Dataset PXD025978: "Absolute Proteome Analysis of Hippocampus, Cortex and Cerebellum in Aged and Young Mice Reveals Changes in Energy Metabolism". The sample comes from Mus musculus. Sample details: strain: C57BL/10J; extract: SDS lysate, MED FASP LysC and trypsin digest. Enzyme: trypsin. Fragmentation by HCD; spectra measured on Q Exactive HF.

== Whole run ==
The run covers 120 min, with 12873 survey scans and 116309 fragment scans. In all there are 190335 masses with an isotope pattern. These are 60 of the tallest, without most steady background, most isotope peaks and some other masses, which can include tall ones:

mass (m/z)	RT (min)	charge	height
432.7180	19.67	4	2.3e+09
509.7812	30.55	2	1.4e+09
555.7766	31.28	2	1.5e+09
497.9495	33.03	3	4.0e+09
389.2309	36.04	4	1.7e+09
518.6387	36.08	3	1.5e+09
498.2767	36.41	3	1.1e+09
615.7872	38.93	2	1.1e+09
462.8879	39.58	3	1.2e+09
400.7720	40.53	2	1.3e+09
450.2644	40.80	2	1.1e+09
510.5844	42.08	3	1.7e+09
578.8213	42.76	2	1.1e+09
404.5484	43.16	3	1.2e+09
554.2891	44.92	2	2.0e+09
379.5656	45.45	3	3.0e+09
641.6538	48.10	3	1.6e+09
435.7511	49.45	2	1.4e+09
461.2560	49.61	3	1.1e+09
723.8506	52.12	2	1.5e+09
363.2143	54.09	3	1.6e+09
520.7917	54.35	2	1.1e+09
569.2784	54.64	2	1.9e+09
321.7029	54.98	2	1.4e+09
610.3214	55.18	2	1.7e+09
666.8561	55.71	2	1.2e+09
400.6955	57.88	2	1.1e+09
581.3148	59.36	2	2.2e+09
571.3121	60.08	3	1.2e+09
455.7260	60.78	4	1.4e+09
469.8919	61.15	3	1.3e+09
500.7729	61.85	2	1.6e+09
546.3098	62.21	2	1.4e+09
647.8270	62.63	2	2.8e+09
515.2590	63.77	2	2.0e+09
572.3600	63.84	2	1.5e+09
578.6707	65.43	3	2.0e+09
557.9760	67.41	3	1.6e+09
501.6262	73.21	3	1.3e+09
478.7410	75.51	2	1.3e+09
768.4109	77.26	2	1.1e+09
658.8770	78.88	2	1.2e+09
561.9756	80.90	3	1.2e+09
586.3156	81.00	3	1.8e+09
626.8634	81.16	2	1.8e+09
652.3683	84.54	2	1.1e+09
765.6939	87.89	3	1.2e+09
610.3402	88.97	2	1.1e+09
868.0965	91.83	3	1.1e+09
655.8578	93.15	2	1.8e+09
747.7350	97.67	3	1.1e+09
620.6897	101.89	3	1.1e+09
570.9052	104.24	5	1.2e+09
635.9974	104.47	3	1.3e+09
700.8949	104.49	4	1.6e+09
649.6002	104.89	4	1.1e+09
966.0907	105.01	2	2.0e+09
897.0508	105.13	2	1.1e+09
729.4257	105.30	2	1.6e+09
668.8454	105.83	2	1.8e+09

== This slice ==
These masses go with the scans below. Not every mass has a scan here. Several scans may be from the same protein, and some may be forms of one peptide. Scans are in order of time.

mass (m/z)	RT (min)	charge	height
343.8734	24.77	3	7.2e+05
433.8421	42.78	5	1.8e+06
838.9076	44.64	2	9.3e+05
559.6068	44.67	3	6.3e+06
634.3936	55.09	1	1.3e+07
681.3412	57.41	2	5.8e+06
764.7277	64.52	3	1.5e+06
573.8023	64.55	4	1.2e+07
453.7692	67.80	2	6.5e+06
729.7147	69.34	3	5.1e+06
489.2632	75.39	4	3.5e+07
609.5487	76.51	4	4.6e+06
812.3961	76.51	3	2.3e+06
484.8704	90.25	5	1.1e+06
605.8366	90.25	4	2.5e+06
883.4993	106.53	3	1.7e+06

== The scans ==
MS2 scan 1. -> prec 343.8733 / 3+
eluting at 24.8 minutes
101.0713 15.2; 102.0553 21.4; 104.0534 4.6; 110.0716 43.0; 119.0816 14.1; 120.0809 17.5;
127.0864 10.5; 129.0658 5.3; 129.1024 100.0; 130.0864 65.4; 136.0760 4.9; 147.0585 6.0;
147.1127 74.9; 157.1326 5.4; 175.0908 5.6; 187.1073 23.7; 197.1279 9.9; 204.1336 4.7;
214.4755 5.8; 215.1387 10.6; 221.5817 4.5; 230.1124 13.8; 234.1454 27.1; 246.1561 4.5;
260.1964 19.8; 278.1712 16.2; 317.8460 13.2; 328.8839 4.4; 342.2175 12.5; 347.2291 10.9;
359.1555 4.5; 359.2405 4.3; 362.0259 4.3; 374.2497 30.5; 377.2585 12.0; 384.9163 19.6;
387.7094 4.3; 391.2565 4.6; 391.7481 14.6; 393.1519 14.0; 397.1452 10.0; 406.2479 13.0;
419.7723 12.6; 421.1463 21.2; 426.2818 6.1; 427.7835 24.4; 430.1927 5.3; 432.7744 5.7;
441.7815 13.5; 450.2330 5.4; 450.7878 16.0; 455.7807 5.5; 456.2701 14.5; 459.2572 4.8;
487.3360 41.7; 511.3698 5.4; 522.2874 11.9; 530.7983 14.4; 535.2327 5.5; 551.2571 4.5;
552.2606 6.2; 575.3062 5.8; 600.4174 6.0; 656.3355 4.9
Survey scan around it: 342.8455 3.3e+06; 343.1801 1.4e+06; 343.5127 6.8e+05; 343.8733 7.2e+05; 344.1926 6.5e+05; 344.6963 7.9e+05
Labelled peaks:
| m/z | ion |
|---|---|
| 147.1127 | y1 +K |
| 374.2497 | y3 +AR |
| 487.3360 | y4 +L |
| 600.4174 | y5 +I |
| 230.1124 | b2 +TQ |
| 359.1555 | b3 +E |
| 430.1927 | b4 +A |
| 129.1024 | y1-H2O |
| 130.0864 | y1-NH3 |
| 391.7481 | y7-H2O++ |
| 455.7807 | y8-H2O++ |
| 456.2701 | y8-NH3++ |
| 101.0713 | Q immonium |
| 102.0553 | E immonium |
Best hit: TQEAILARK (high, 99%)
Source protein: Nesprin-1 (Syne1, Q6ZWR6)

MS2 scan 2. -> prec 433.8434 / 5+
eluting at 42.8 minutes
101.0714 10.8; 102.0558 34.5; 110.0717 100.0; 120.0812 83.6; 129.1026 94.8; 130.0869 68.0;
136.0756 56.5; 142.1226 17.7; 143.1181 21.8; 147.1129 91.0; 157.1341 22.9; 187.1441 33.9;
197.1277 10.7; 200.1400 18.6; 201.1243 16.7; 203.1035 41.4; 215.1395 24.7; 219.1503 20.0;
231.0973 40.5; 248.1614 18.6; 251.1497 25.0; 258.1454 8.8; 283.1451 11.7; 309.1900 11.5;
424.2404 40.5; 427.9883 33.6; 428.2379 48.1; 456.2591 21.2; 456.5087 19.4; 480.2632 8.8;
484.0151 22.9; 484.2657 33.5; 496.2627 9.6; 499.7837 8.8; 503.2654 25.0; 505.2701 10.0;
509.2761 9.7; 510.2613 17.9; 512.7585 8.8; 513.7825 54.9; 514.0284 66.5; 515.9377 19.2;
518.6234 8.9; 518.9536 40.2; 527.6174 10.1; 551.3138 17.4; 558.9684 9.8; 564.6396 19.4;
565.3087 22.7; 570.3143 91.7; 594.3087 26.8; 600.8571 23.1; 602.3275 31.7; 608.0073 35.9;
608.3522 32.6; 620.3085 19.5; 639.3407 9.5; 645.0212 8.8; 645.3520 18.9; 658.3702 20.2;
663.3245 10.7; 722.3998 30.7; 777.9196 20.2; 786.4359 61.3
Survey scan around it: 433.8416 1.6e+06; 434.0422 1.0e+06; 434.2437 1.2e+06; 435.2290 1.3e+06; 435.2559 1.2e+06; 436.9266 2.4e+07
Labelled peaks:
| m/z | ion |
|---|---|
| 147.1129 | y1 +K |
| 309.1900 | y5++ |
| 551.3138 | y9++ |
| 658.3702 | y11++ +TI |
| 722.3998 | y12++ +Q |
| 786.4359 | y13++ +Q |
| 570.3143 | y14+++ +H |
| 608.0073 | y15+++ +L |
| 215.1395 | b2 +LT |
| 129.1026 | y1-H2O |
| 130.0869 | y1-NH3 |
| 777.9196 | y13-NH3++ |
| 197.1277 | b2-H2O |
| 602.3275 | b10-NH3++ |
| 187.1441 | a2 |
| 101.0714 | Q immonium |
| 102.0558 | E immonium |
| 110.0717 | H immonium |
Best hit: LTELHQQTIRQAENRLSK (high, 99%)
Source protein: Nesprin-1 (Syne1, Q6ZWR6)

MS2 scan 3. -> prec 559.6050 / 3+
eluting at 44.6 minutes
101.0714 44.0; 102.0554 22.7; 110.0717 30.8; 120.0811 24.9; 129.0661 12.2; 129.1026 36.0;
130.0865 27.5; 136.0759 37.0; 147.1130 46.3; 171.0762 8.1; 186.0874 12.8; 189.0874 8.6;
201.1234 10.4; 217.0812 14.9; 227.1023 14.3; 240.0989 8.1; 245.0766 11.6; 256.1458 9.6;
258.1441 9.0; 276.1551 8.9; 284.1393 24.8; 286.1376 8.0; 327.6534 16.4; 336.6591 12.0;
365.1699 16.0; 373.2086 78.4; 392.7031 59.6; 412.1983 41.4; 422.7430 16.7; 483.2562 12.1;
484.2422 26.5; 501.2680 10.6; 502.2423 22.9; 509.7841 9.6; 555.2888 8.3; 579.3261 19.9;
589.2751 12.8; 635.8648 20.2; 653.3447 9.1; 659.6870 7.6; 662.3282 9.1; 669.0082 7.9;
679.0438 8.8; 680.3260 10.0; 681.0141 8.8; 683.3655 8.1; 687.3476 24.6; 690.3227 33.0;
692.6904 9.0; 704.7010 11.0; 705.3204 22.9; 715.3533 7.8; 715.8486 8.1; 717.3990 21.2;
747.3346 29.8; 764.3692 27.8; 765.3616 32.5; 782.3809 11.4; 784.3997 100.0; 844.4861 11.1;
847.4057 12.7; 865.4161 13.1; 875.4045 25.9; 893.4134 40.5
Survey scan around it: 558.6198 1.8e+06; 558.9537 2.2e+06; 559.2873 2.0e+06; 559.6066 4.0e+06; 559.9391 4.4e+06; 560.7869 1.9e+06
Labelled peaks:
| m/z | ion |
|---|---|
| 147.1130 | y1 +K |
| 276.1551 | y2 +E |
| 373.2086 | y3 +P |
| 501.2680 | y4 +Q |
| 687.3476 | y5 +W |
| 784.3997 | y6 +P |
| 392.7031 | y6++ |
| 217.0812 | b2 +ES |
| 893.4134 | b8 |
| 129.1026 | y1-H2O |
| 130.0865 | y1-NH3 |
| 258.1441 | y2-H2O |
| 483.2562 | y4-H2O |
| 484.2422 | y4-NH3 |
| 502.2423 | b4-H2O |
| 589.2751 | b5-H2O |
| 690.3227 | b6-H2O |
| 875.4045 | b8-H2O |
| 102.0554 | a1 |
| 189.0874 | a2 |
| 865.4161 | a8 |
| 186.0874 | int. GQ |
| 227.1023 | int. PE |
| 256.1458 | int. PW-CO |
| 284.1393 | int. PW |
| 412.1983 | int. QPW |
| 101.0714 | Q immonium |
| 120.0811 | F immonium |
Best hit: ESFRSTGQPWQPEK (high, 99%)
Source protein: Nesprin-1 (Syne1, Q6ZWR6)

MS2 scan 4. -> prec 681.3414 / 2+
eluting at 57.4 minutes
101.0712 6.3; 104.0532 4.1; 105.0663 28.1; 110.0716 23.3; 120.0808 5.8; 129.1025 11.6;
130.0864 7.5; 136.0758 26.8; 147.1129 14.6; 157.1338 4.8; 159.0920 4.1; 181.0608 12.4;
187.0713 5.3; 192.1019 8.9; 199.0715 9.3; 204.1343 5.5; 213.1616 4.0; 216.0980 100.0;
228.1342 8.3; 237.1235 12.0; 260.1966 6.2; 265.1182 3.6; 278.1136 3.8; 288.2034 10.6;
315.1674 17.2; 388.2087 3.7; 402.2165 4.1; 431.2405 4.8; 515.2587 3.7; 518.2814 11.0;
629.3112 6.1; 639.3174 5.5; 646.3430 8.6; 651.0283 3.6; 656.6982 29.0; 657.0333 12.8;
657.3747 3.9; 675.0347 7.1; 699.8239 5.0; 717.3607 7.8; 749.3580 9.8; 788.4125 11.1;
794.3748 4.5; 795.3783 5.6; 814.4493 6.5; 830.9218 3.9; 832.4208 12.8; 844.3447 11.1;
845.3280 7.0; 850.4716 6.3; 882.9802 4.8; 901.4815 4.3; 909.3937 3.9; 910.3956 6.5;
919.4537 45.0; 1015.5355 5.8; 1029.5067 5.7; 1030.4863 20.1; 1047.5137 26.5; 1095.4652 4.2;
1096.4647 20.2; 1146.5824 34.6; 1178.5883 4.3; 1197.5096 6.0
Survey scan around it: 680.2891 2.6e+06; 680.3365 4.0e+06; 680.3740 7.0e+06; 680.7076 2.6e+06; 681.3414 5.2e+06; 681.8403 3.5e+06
Labelled peaks:
| m/z | ion |
|---|---|
| 147.1129 | y1 +K |
| 260.1966 | y2 +L |
| 518.2814 | y4 +EE |
| 646.3430 | y5 +Q |
| 832.4208 | y6 +W |
| 919.4537 | y7 +S |
| 1047.5137 | y8 +Q |
| 1146.5824 | y9 +V |
| 216.0980 | b2 +SQ |
| 315.1674 | b3 +V |
| 129.1025 | y1-H2O |
| 130.0864 | y1-NH3 |
| 629.3112 | y5-NH3 |
| 1029.5067 | y8-H2O |
| 1030.4863 | y8-NH3 |
| 515.2587 | y8-H2O++ |
| 199.0715 | b2-NH3 |
| 228.1342 | int. QV |
| 101.0712 | Q immonium |
| 159.0920 | W immonium |
Best hit: SQVQSWQEELK (high, 99%)
Source protein: Nesprin-1 (Syne1, Q6ZWR6)

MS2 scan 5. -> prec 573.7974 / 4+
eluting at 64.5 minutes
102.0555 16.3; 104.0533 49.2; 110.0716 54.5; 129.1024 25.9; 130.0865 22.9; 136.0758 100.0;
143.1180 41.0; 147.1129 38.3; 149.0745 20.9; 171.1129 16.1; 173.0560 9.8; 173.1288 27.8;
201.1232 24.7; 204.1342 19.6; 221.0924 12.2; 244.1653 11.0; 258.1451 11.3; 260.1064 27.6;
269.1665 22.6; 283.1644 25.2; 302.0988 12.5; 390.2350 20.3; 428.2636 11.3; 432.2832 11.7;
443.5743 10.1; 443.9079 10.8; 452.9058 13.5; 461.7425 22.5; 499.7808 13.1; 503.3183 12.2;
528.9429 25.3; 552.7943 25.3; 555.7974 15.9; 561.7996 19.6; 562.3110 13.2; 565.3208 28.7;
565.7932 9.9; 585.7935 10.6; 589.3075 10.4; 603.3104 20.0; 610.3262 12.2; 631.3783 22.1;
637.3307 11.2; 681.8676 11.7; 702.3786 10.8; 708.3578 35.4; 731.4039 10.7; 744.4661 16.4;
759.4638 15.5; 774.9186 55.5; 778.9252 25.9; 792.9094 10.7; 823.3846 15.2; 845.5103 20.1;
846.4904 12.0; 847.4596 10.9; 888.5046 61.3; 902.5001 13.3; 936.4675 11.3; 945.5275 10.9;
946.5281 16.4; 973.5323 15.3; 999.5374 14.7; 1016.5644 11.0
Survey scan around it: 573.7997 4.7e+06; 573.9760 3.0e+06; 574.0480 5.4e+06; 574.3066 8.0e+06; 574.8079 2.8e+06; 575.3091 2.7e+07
Labelled peaks:
| m/z | ion |
|---|---|
| 147.1129 | y1 +K |
| 708.3578 | y6 |
| 823.3846 | y7 +D |
| 936.4675 | y8 +L |
| 585.7935 | y10++ +PH |
| 428.2636 | b4 |
| 565.3208 | b5 +H |
| 283.1644 | b5++ |
| 461.7425 | b8++ +LED |
| 561.7996 | b10++ +LS |
| 610.3262 | b11++ +P |
| 452.9058 | b12+++ +H |
| 792.9094 | b14++ +LD |
| 528.9429 | b14+++ |
| 129.1024 | y1-H2O |
| 130.0865 | y1-NH3 |
| 258.1451 | y2-H2O |
| 552.7943 | b10-H2O++ |
| 102.0555 | E immonium |
| 110.0716 | H immonium |
| 136.0758 | Y immonium |
Best hit: RVATHLEDLSPHLDPTAYEK (fairly high, 90%)
Source protein: Nesprin-1 (Syne1, Q6ZWR6)

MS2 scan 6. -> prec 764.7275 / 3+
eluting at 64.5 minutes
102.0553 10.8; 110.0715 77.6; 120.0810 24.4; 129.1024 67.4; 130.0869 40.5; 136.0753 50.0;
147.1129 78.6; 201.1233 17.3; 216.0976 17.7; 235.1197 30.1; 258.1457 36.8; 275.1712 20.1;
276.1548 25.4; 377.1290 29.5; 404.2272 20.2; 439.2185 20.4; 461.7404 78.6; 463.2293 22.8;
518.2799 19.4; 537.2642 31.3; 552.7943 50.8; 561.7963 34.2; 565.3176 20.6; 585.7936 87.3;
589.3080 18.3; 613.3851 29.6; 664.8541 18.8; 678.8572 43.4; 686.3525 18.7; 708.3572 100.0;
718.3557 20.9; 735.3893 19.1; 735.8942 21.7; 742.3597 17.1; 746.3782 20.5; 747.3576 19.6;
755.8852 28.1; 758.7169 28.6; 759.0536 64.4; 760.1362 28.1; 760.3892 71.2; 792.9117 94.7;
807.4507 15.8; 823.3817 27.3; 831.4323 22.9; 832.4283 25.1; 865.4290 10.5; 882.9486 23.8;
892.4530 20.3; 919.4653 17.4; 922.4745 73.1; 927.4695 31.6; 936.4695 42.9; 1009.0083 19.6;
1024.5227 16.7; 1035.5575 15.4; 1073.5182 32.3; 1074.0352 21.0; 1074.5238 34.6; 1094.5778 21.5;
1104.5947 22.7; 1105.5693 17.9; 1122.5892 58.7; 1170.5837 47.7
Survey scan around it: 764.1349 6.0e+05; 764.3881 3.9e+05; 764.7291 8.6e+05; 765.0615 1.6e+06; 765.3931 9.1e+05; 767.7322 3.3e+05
The same neutral mass as scan 5, at another charge and at about the same time. The peaks in common include scan 5's b8++, b10++, b14++, y1, y6, y7, y8 and y10++.
Labelled peaks:
| m/z | ion |
|---|---|
| 147.1129 | y1 +K |
| 276.1548 | y2 +E |
| 439.2185 | y3 +Y |
| 708.3572 | y6 +PTA |
| 823.3817 | y7 +D |
| 936.4695 | y8 +L |
| 1073.5182 | y9 +H |
| 537.2642 | y9++ |
| 1170.5837 | y10 +P |
| 585.7936 | y10++ |
| 565.3176 | b5 |
| 807.4507 | b7 +LE |
| 404.2272 | b7++ |
| 922.4745 | b8 +D |
| 461.7404 | b8++ |
| 1035.5575 | b9 +L |
| 518.2799 | b9++ |
| 1122.5892 | b10 +S |
| 561.7963 | b10++ |
| 678.8572 | b12++ +PH |
| 735.3893 | b13++ +L |
| 792.9117 | b14++ +D |
| 927.4695 | b17++ +PTA |
| 1009.0083 | b18++ +Y |
| 129.1024 | y1-H2O |
| 130.0869 | y1-NH3 |
| 258.1457 | y2-H2O |
| 120.0810 | b2-NH3++ |
| 1104.5947 | b10-H2O |
| 1105.5693 | b10-NH3 |
| 552.7943 | b10-H2O++ |
| 832.4283 | b15-H2O++ |
| 882.9486 | b16-H2O++ |
| 758.7169 | prec-H2O+++ |
| 759.0536 | prec-NH3+++ |
| 201.1233 | int. LS |
| 235.1197 | int. PH |
| 463.2293 | int. PHLD |
| 102.0553 | E immonium |
| 110.0715 | H immonium |
| 136.0753 | Y immonium |
| 735.8942 | b13++ isotope |
| 1074.5238 | y9 isotope |
Best hit: RVATHLEDLSPHLDPTAYEK (high, 99%)
Source protein: Nesprin-1 (Syne1, Q6ZWR6)

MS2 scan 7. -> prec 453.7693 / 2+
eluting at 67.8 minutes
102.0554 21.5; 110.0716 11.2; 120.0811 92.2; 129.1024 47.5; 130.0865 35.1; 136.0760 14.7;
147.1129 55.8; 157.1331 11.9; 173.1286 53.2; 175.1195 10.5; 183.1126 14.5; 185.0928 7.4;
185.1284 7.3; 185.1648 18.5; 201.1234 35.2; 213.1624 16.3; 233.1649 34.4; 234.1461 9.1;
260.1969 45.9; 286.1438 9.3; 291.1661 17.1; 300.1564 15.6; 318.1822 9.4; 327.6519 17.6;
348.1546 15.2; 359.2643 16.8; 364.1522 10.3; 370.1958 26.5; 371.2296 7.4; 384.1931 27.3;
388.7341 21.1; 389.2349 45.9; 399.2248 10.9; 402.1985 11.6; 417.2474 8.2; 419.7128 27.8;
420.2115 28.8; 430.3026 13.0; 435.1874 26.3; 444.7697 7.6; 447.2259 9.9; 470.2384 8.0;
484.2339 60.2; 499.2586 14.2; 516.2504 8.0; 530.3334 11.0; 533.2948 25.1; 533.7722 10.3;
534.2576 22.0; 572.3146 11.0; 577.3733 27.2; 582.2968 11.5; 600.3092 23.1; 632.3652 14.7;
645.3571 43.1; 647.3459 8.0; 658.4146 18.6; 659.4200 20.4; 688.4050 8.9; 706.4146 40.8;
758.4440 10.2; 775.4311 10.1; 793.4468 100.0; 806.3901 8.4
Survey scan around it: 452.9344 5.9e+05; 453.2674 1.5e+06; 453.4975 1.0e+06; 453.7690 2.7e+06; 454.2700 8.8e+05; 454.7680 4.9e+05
Labelled peaks:
| m/z | ion |
|---|---|
| 147.1129 | y1 +K |
| 260.1969 | y2 +L |
| 359.2643 | y3 +V |
| 430.3026 | y4 +A |
| 577.3733 | y5 +F |
| 706.4146 | y6 +E |
| 793.4468 | y7 +S |
| 201.1234 | b2 +LS |
| 647.3459 | b6 |
| 129.1024 | y1-H2O |
| 130.0865 | y1-NH3 |
| 688.4050 | y6-H2O |
| 775.4311 | y7-H2O |
| 183.1126 | b2-H2O |
| 173.1286 | a2 |
| 318.1822 | int. FAV |
| 348.1546 | int. EFA |
| 364.1522 | int. SEF |
| 435.1874 | int. SEFA |
| 447.2259 | int. EFAV |
| 102.0554 | E immonium |
| 120.0811 | F immonium |
Best hit: LSEFAVLK (high, 99%)
Source protein: Nesprin-1 (Syne1, Q6ZWR6)

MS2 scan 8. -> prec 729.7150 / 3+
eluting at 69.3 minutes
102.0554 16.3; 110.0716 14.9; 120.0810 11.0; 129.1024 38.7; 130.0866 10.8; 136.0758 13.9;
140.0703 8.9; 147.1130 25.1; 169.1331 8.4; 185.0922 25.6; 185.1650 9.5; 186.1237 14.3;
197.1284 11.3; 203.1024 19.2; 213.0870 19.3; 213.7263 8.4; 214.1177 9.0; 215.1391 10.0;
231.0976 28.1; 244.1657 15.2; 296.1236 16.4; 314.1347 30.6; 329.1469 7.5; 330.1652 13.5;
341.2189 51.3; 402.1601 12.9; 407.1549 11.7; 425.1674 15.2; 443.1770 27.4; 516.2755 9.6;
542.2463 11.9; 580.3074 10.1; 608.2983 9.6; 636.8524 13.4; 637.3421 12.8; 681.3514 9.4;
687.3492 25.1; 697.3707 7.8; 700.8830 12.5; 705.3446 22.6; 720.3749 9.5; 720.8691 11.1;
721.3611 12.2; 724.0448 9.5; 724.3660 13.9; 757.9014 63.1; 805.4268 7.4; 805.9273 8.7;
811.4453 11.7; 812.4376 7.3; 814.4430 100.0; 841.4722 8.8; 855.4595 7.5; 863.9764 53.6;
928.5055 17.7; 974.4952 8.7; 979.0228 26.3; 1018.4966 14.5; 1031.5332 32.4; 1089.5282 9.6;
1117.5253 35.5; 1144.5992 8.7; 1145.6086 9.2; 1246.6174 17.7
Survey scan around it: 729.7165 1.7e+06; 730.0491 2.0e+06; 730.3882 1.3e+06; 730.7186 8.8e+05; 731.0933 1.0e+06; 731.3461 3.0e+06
Labelled peaks:
| m/z | ion |
|---|---|
| 147.1130 | y1 +K |
| 608.2983 | y6 |
| 705.3446 | y7 +P |
| 516.2755 | y10++ +GRL |
| 580.3074 | y11++ +Q |
| 636.8524 | y12++ +L |
| 700.8830 | y13++ +Q |
| 757.9014 | y14++ +N |
| 814.4430 | y15++ +I |
| 863.9764 | y16++ +V |
| 928.5055 | y17++ +E |
| 979.0228 | y18++ +T |
| 231.0976 | b2 +ET |
| 129.1024 | y1-H2O |
| 130.0866 | y1-NH3 |
| 805.4268 | y15-H2O++ |
| 805.9273 | y15-NH3++ |
| 855.4595 | y16-NH3++ |
| 213.0870 | b2-H2O |
| 314.1347 | b3-H2O |
| 443.1770 | b4-H2O |
| 542.2463 | b5-H2O |
| 102.0554 | a1 |
| 203.1024 | a2 |
| 724.0448 | prec-NH3+++ |
| 329.1469 | int. PGSS |
| 330.1652 | int. TEV |
Best hit: ETTEVINQLQGRLPGSSTEK (high, 99%)
Source protein: Nesprin-1 (Syne1, Q6ZWR6)

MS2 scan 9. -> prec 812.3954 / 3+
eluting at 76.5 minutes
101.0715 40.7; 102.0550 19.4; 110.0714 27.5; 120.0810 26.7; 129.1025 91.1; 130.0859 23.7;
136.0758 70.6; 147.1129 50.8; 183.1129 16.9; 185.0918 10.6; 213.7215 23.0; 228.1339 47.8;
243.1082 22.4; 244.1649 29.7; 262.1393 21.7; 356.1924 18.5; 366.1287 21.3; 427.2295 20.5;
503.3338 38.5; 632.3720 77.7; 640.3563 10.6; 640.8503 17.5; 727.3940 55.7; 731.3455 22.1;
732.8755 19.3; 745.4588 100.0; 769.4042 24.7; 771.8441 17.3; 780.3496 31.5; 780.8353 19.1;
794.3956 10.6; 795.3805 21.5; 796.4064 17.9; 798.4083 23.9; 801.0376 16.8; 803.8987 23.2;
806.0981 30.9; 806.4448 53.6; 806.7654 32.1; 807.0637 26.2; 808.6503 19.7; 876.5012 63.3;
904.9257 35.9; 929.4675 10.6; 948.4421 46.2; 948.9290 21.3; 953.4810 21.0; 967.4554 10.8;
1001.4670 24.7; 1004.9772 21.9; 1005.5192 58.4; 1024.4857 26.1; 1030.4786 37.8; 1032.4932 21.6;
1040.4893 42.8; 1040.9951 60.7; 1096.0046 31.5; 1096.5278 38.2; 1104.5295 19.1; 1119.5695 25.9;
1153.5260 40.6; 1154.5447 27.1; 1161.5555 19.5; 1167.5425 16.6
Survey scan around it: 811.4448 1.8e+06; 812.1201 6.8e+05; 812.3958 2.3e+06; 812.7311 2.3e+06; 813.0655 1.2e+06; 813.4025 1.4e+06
Labelled peaks:
| m/z | ion |
|---|---|
| 147.1129 | y1 +K |
| 503.3338 | y4 +TVR |
| 632.3720 | y5 +E |
| 745.4588 | y6 +L |
| 876.5012 | y7 +M |
| 1119.5695 | y9 +NE |
| 904.9257 | y14++ |
| 948.4421 | y15++ +S |
| 1004.9772 | y16++ +L |
| 1040.4893 | y17++ +A |
| 1104.5295 | y18++ +Q |
| 1161.5555 | y19++ +N |
| 228.1339 | b2 +LN |
| 356.1924 | b3 +Q |
| 427.2295 | b4 +A |
| 1024.4857 | b9 |
| 1153.5260 | b10 +E |
| 780.3496 | b13++ +YNE |
| 129.1025 | y1-H2O |
| 130.0859 | y1-NH3 |
| 1096.0046 | y18-NH3++ |
| 771.8441 | b13-NH3++ |
| 243.1082 | int. NQ |
| 101.0715 | Q immonium |
| 102.0550 | E immonium |
| 110.0714 | H immonium |
| 136.0758 | Y immonium |
| 1040.9951 | y17++ isotope |
Best hit: LNQALSHMEEYNEMLETVRK (high, 99%)
Source protein: Nesprin-1 (Syne1, Q6ZWR6)

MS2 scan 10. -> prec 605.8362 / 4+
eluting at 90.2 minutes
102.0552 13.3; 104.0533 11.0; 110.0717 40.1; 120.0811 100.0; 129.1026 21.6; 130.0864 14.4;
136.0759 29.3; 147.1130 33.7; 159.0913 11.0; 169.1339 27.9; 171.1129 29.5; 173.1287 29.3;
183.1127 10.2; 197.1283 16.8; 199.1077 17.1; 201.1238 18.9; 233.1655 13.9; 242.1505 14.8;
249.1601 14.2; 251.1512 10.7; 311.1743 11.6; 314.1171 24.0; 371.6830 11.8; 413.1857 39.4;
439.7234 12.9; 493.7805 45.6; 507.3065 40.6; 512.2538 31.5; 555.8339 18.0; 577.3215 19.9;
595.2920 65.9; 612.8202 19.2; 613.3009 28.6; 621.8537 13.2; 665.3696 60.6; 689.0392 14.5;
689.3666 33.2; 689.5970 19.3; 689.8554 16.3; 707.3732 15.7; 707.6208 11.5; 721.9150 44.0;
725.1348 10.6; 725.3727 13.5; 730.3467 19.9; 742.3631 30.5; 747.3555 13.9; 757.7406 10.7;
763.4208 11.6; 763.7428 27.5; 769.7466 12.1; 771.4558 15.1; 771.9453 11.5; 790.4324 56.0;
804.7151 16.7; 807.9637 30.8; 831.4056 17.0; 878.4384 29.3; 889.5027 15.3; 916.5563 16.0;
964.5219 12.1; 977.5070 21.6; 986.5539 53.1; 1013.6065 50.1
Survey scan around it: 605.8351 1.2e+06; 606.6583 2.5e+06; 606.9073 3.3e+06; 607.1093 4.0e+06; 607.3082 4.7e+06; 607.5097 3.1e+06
Labelled peaks:
| m/z | ion |
|---|---|
| 147.1130 | y1 +K |
| 621.8537 | y11++ |
| 665.3696 | y12++ +S |
| 721.9150 | y13++ +L |
| 964.5219 | y17++ |
| 689.0392 | y18+++ +H |
| 242.1505 | b2 +IQ |
| 878.4384 | b7 |
| 439.7234 | b7++ |
| 977.5070 | b8 +V |
| 129.1026 | y1-H2O |
| 130.0864 | y1-NH3 |
| 102.0552 | E immonium |
| 104.0533 | M immonium |
| 110.0717 | H immonium |
Best hit: IQIHQEEVLSSLRIMSALSHK picked at isotope +1 (high, 99%)
Source protein: Nesprin-1 (Syne1, Q6ZWR6)

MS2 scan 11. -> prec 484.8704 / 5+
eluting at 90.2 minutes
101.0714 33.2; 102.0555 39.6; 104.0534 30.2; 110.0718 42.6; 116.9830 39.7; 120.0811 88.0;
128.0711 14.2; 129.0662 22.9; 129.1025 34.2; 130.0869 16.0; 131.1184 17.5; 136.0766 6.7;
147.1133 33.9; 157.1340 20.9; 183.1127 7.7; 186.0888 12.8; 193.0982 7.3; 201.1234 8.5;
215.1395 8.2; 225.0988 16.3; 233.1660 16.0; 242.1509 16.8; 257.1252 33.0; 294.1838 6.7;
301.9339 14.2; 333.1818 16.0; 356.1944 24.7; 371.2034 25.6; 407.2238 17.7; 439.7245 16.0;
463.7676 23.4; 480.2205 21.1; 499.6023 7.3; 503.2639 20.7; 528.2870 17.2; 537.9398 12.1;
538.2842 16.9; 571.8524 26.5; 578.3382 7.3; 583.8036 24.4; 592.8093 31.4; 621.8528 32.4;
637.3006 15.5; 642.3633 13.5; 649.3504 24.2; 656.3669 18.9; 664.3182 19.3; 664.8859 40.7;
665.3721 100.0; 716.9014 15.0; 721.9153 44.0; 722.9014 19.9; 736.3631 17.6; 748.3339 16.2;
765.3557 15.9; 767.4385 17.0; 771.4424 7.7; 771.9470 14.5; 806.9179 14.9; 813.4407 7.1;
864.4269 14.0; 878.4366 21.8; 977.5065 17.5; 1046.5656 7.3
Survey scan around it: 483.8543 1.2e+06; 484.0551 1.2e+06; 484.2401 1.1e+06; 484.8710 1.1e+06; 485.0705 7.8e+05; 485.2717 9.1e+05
Labelled peaks:
| m/z | ion |
|---|---|
| 147.1133 | y1 +K |
| 371.2034 | y3 +SH |
| 642.3633 | y6 +SAL |
| 578.3382 | y10++ |
| 621.8528 | y11++ +S |
| 665.3721 | y12++ +S |
| 721.9153 | y13++ +L |
| 771.4424 | y14++ +V |
| 242.1509 | b2 +IQ |
| 878.4366 | b7 |
| 439.7245 | b7++ |
| 977.5065 | b8 +V |
| 129.1025 | y1-H2O |
| 130.0869 | y1-NH3 |
| 656.3669 | y12-H2O++ |
| 101.0714 | Q immonium |
| 102.0555 | E immonium |
| 104.0534 | M immonium |
| 110.0718 | H immonium |
| 771.9470 | y14++ isotope |
Best hit: IQIHQEEVLSSLRIMSALSHK picked at isotope +1 (fairly high, 90%)
Source protein: Nesprin-1 (Syne1, Q6ZWR6)

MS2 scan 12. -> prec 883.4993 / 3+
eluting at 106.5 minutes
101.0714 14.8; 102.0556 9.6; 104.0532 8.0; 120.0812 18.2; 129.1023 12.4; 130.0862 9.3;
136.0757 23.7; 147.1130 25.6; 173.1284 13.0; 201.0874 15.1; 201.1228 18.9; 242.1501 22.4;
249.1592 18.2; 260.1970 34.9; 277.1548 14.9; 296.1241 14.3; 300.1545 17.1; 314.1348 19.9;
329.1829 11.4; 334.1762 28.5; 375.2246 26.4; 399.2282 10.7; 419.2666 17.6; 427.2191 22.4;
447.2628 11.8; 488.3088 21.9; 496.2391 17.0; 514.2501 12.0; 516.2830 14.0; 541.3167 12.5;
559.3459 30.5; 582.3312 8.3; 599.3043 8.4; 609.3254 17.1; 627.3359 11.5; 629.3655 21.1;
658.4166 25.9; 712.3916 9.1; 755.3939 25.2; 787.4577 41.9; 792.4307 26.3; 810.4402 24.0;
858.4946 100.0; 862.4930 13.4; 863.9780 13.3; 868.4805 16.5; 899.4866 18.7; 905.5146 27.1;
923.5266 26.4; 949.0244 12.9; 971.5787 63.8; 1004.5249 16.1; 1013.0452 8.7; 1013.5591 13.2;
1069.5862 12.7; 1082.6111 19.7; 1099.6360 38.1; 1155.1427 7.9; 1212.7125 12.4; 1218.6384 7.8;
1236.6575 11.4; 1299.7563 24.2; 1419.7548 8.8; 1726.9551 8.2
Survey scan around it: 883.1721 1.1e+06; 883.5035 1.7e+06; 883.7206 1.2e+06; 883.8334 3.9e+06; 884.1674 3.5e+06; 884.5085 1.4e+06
Labelled peaks:
| m/z | ion |
|---|---|
| 147.1130 | y1 +K |
| 260.1970 | y2 +L |
| 375.2246 | y3 +D |
| 488.3088 | y4 +L |
| 559.3459 | y5 +A |
| 658.4166 | y6 +V |
| 787.4577 | y7 +E |
| 858.4946 | y8 +A |
| 971.5787 | y9 +L |
| 1099.6360 | y10 +Q |
| 1212.7125 | y11 +L |
| 1299.7563 | y12 +S |
| 277.1548 | b2 +YL |
| 334.1762 | b3 +G |
| 447.2628 | b4 +L |
| 810.4402 | b7 +YTV |
| 923.5266 | b8 +L |
| 1236.6575 | b11 +PSE |
| 129.1023 | y1-H2O |
| 130.0862 | y1-NH3 |
| 1082.6111 | y10-NH3 |
| 541.3167 | y10-H2O++ |
| 792.4307 | b7-H2O |
| 905.5146 | b8-H2O |
| 1218.6384 | b11-H2O |
| 249.1592 | a2 |
| 419.2666 | a4 |
| 173.1284 | int. TV-CO |
| 201.0874 | int. AE |
| 201.1228 | int. TV |
| 242.1501 | int. LQ |
| 296.1241 | int. PSE-H2O |
| 300.1545 | int. AEV |
| 314.1348 | int. PSE |
| 329.1829 | int. SLQ |
| 427.2191 | int. LPSE |
| 514.2501 | int. PSEIS |
| 627.3359 | int. PSEISL |
| 101.0714 | Q immonium |
| 102.0556 | E immonium |
| 136.0757 | Y immonium |
Best hit: YLGLYTVLPSEISLQLAEVALDLK (high, 99%)
Source protein: Nesprin-1 (Syne1, Q6ZWR6)

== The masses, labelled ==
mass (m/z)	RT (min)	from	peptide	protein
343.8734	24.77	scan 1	TQEAILARK	Syne1
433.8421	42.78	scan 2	LTELHQQTIRQAENRLSK	Syne1
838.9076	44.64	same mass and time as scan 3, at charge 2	ESFRSTGQPWQPEK	Syne1
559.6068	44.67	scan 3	ESFRSTGQPWQPEK	Syne1
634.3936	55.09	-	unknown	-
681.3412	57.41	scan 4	SQVQSWQEELK	Syne1
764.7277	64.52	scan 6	RVATHLEDLSPHLDPTAYEK	Syne1
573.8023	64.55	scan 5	RVATHLEDLSPHLDPTAYEK	Syne1
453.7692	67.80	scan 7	LSEFAVLK	Syne1
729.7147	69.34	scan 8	ETTEVINQLQGRLPGSSTEK	Syne1
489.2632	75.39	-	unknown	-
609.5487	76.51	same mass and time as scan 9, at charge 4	LNQALSHMEEYNEMLETVRK	Syne1
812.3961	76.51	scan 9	LNQALSHMEEYNEMLETVRK	Syne1
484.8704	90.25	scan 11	IQIHQEEVLSSLRIMSALSHK picked at isotope +1	Syne1
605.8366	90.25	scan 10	IQIHQEEVLSSLRIMSALSHK picked at isotope +1	Syne1
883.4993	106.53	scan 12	YLGLYTVLPSEISLQLAEVALDLK	Syne1

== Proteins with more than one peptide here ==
- Scans 1, 2, 3, 4, 5, 6, 7, 8, 9, 10, 11 and 12: 10 peptides of Nesprin-1 (Syne1, Q6ZWR6). These scans cover residues 4664-4672, 4736-4749, 4832-4851, 4854-4864, 4925-4945, 5122-5129, 5220-5239, 5383-5406 and 5502-5539 of its 8799 residues.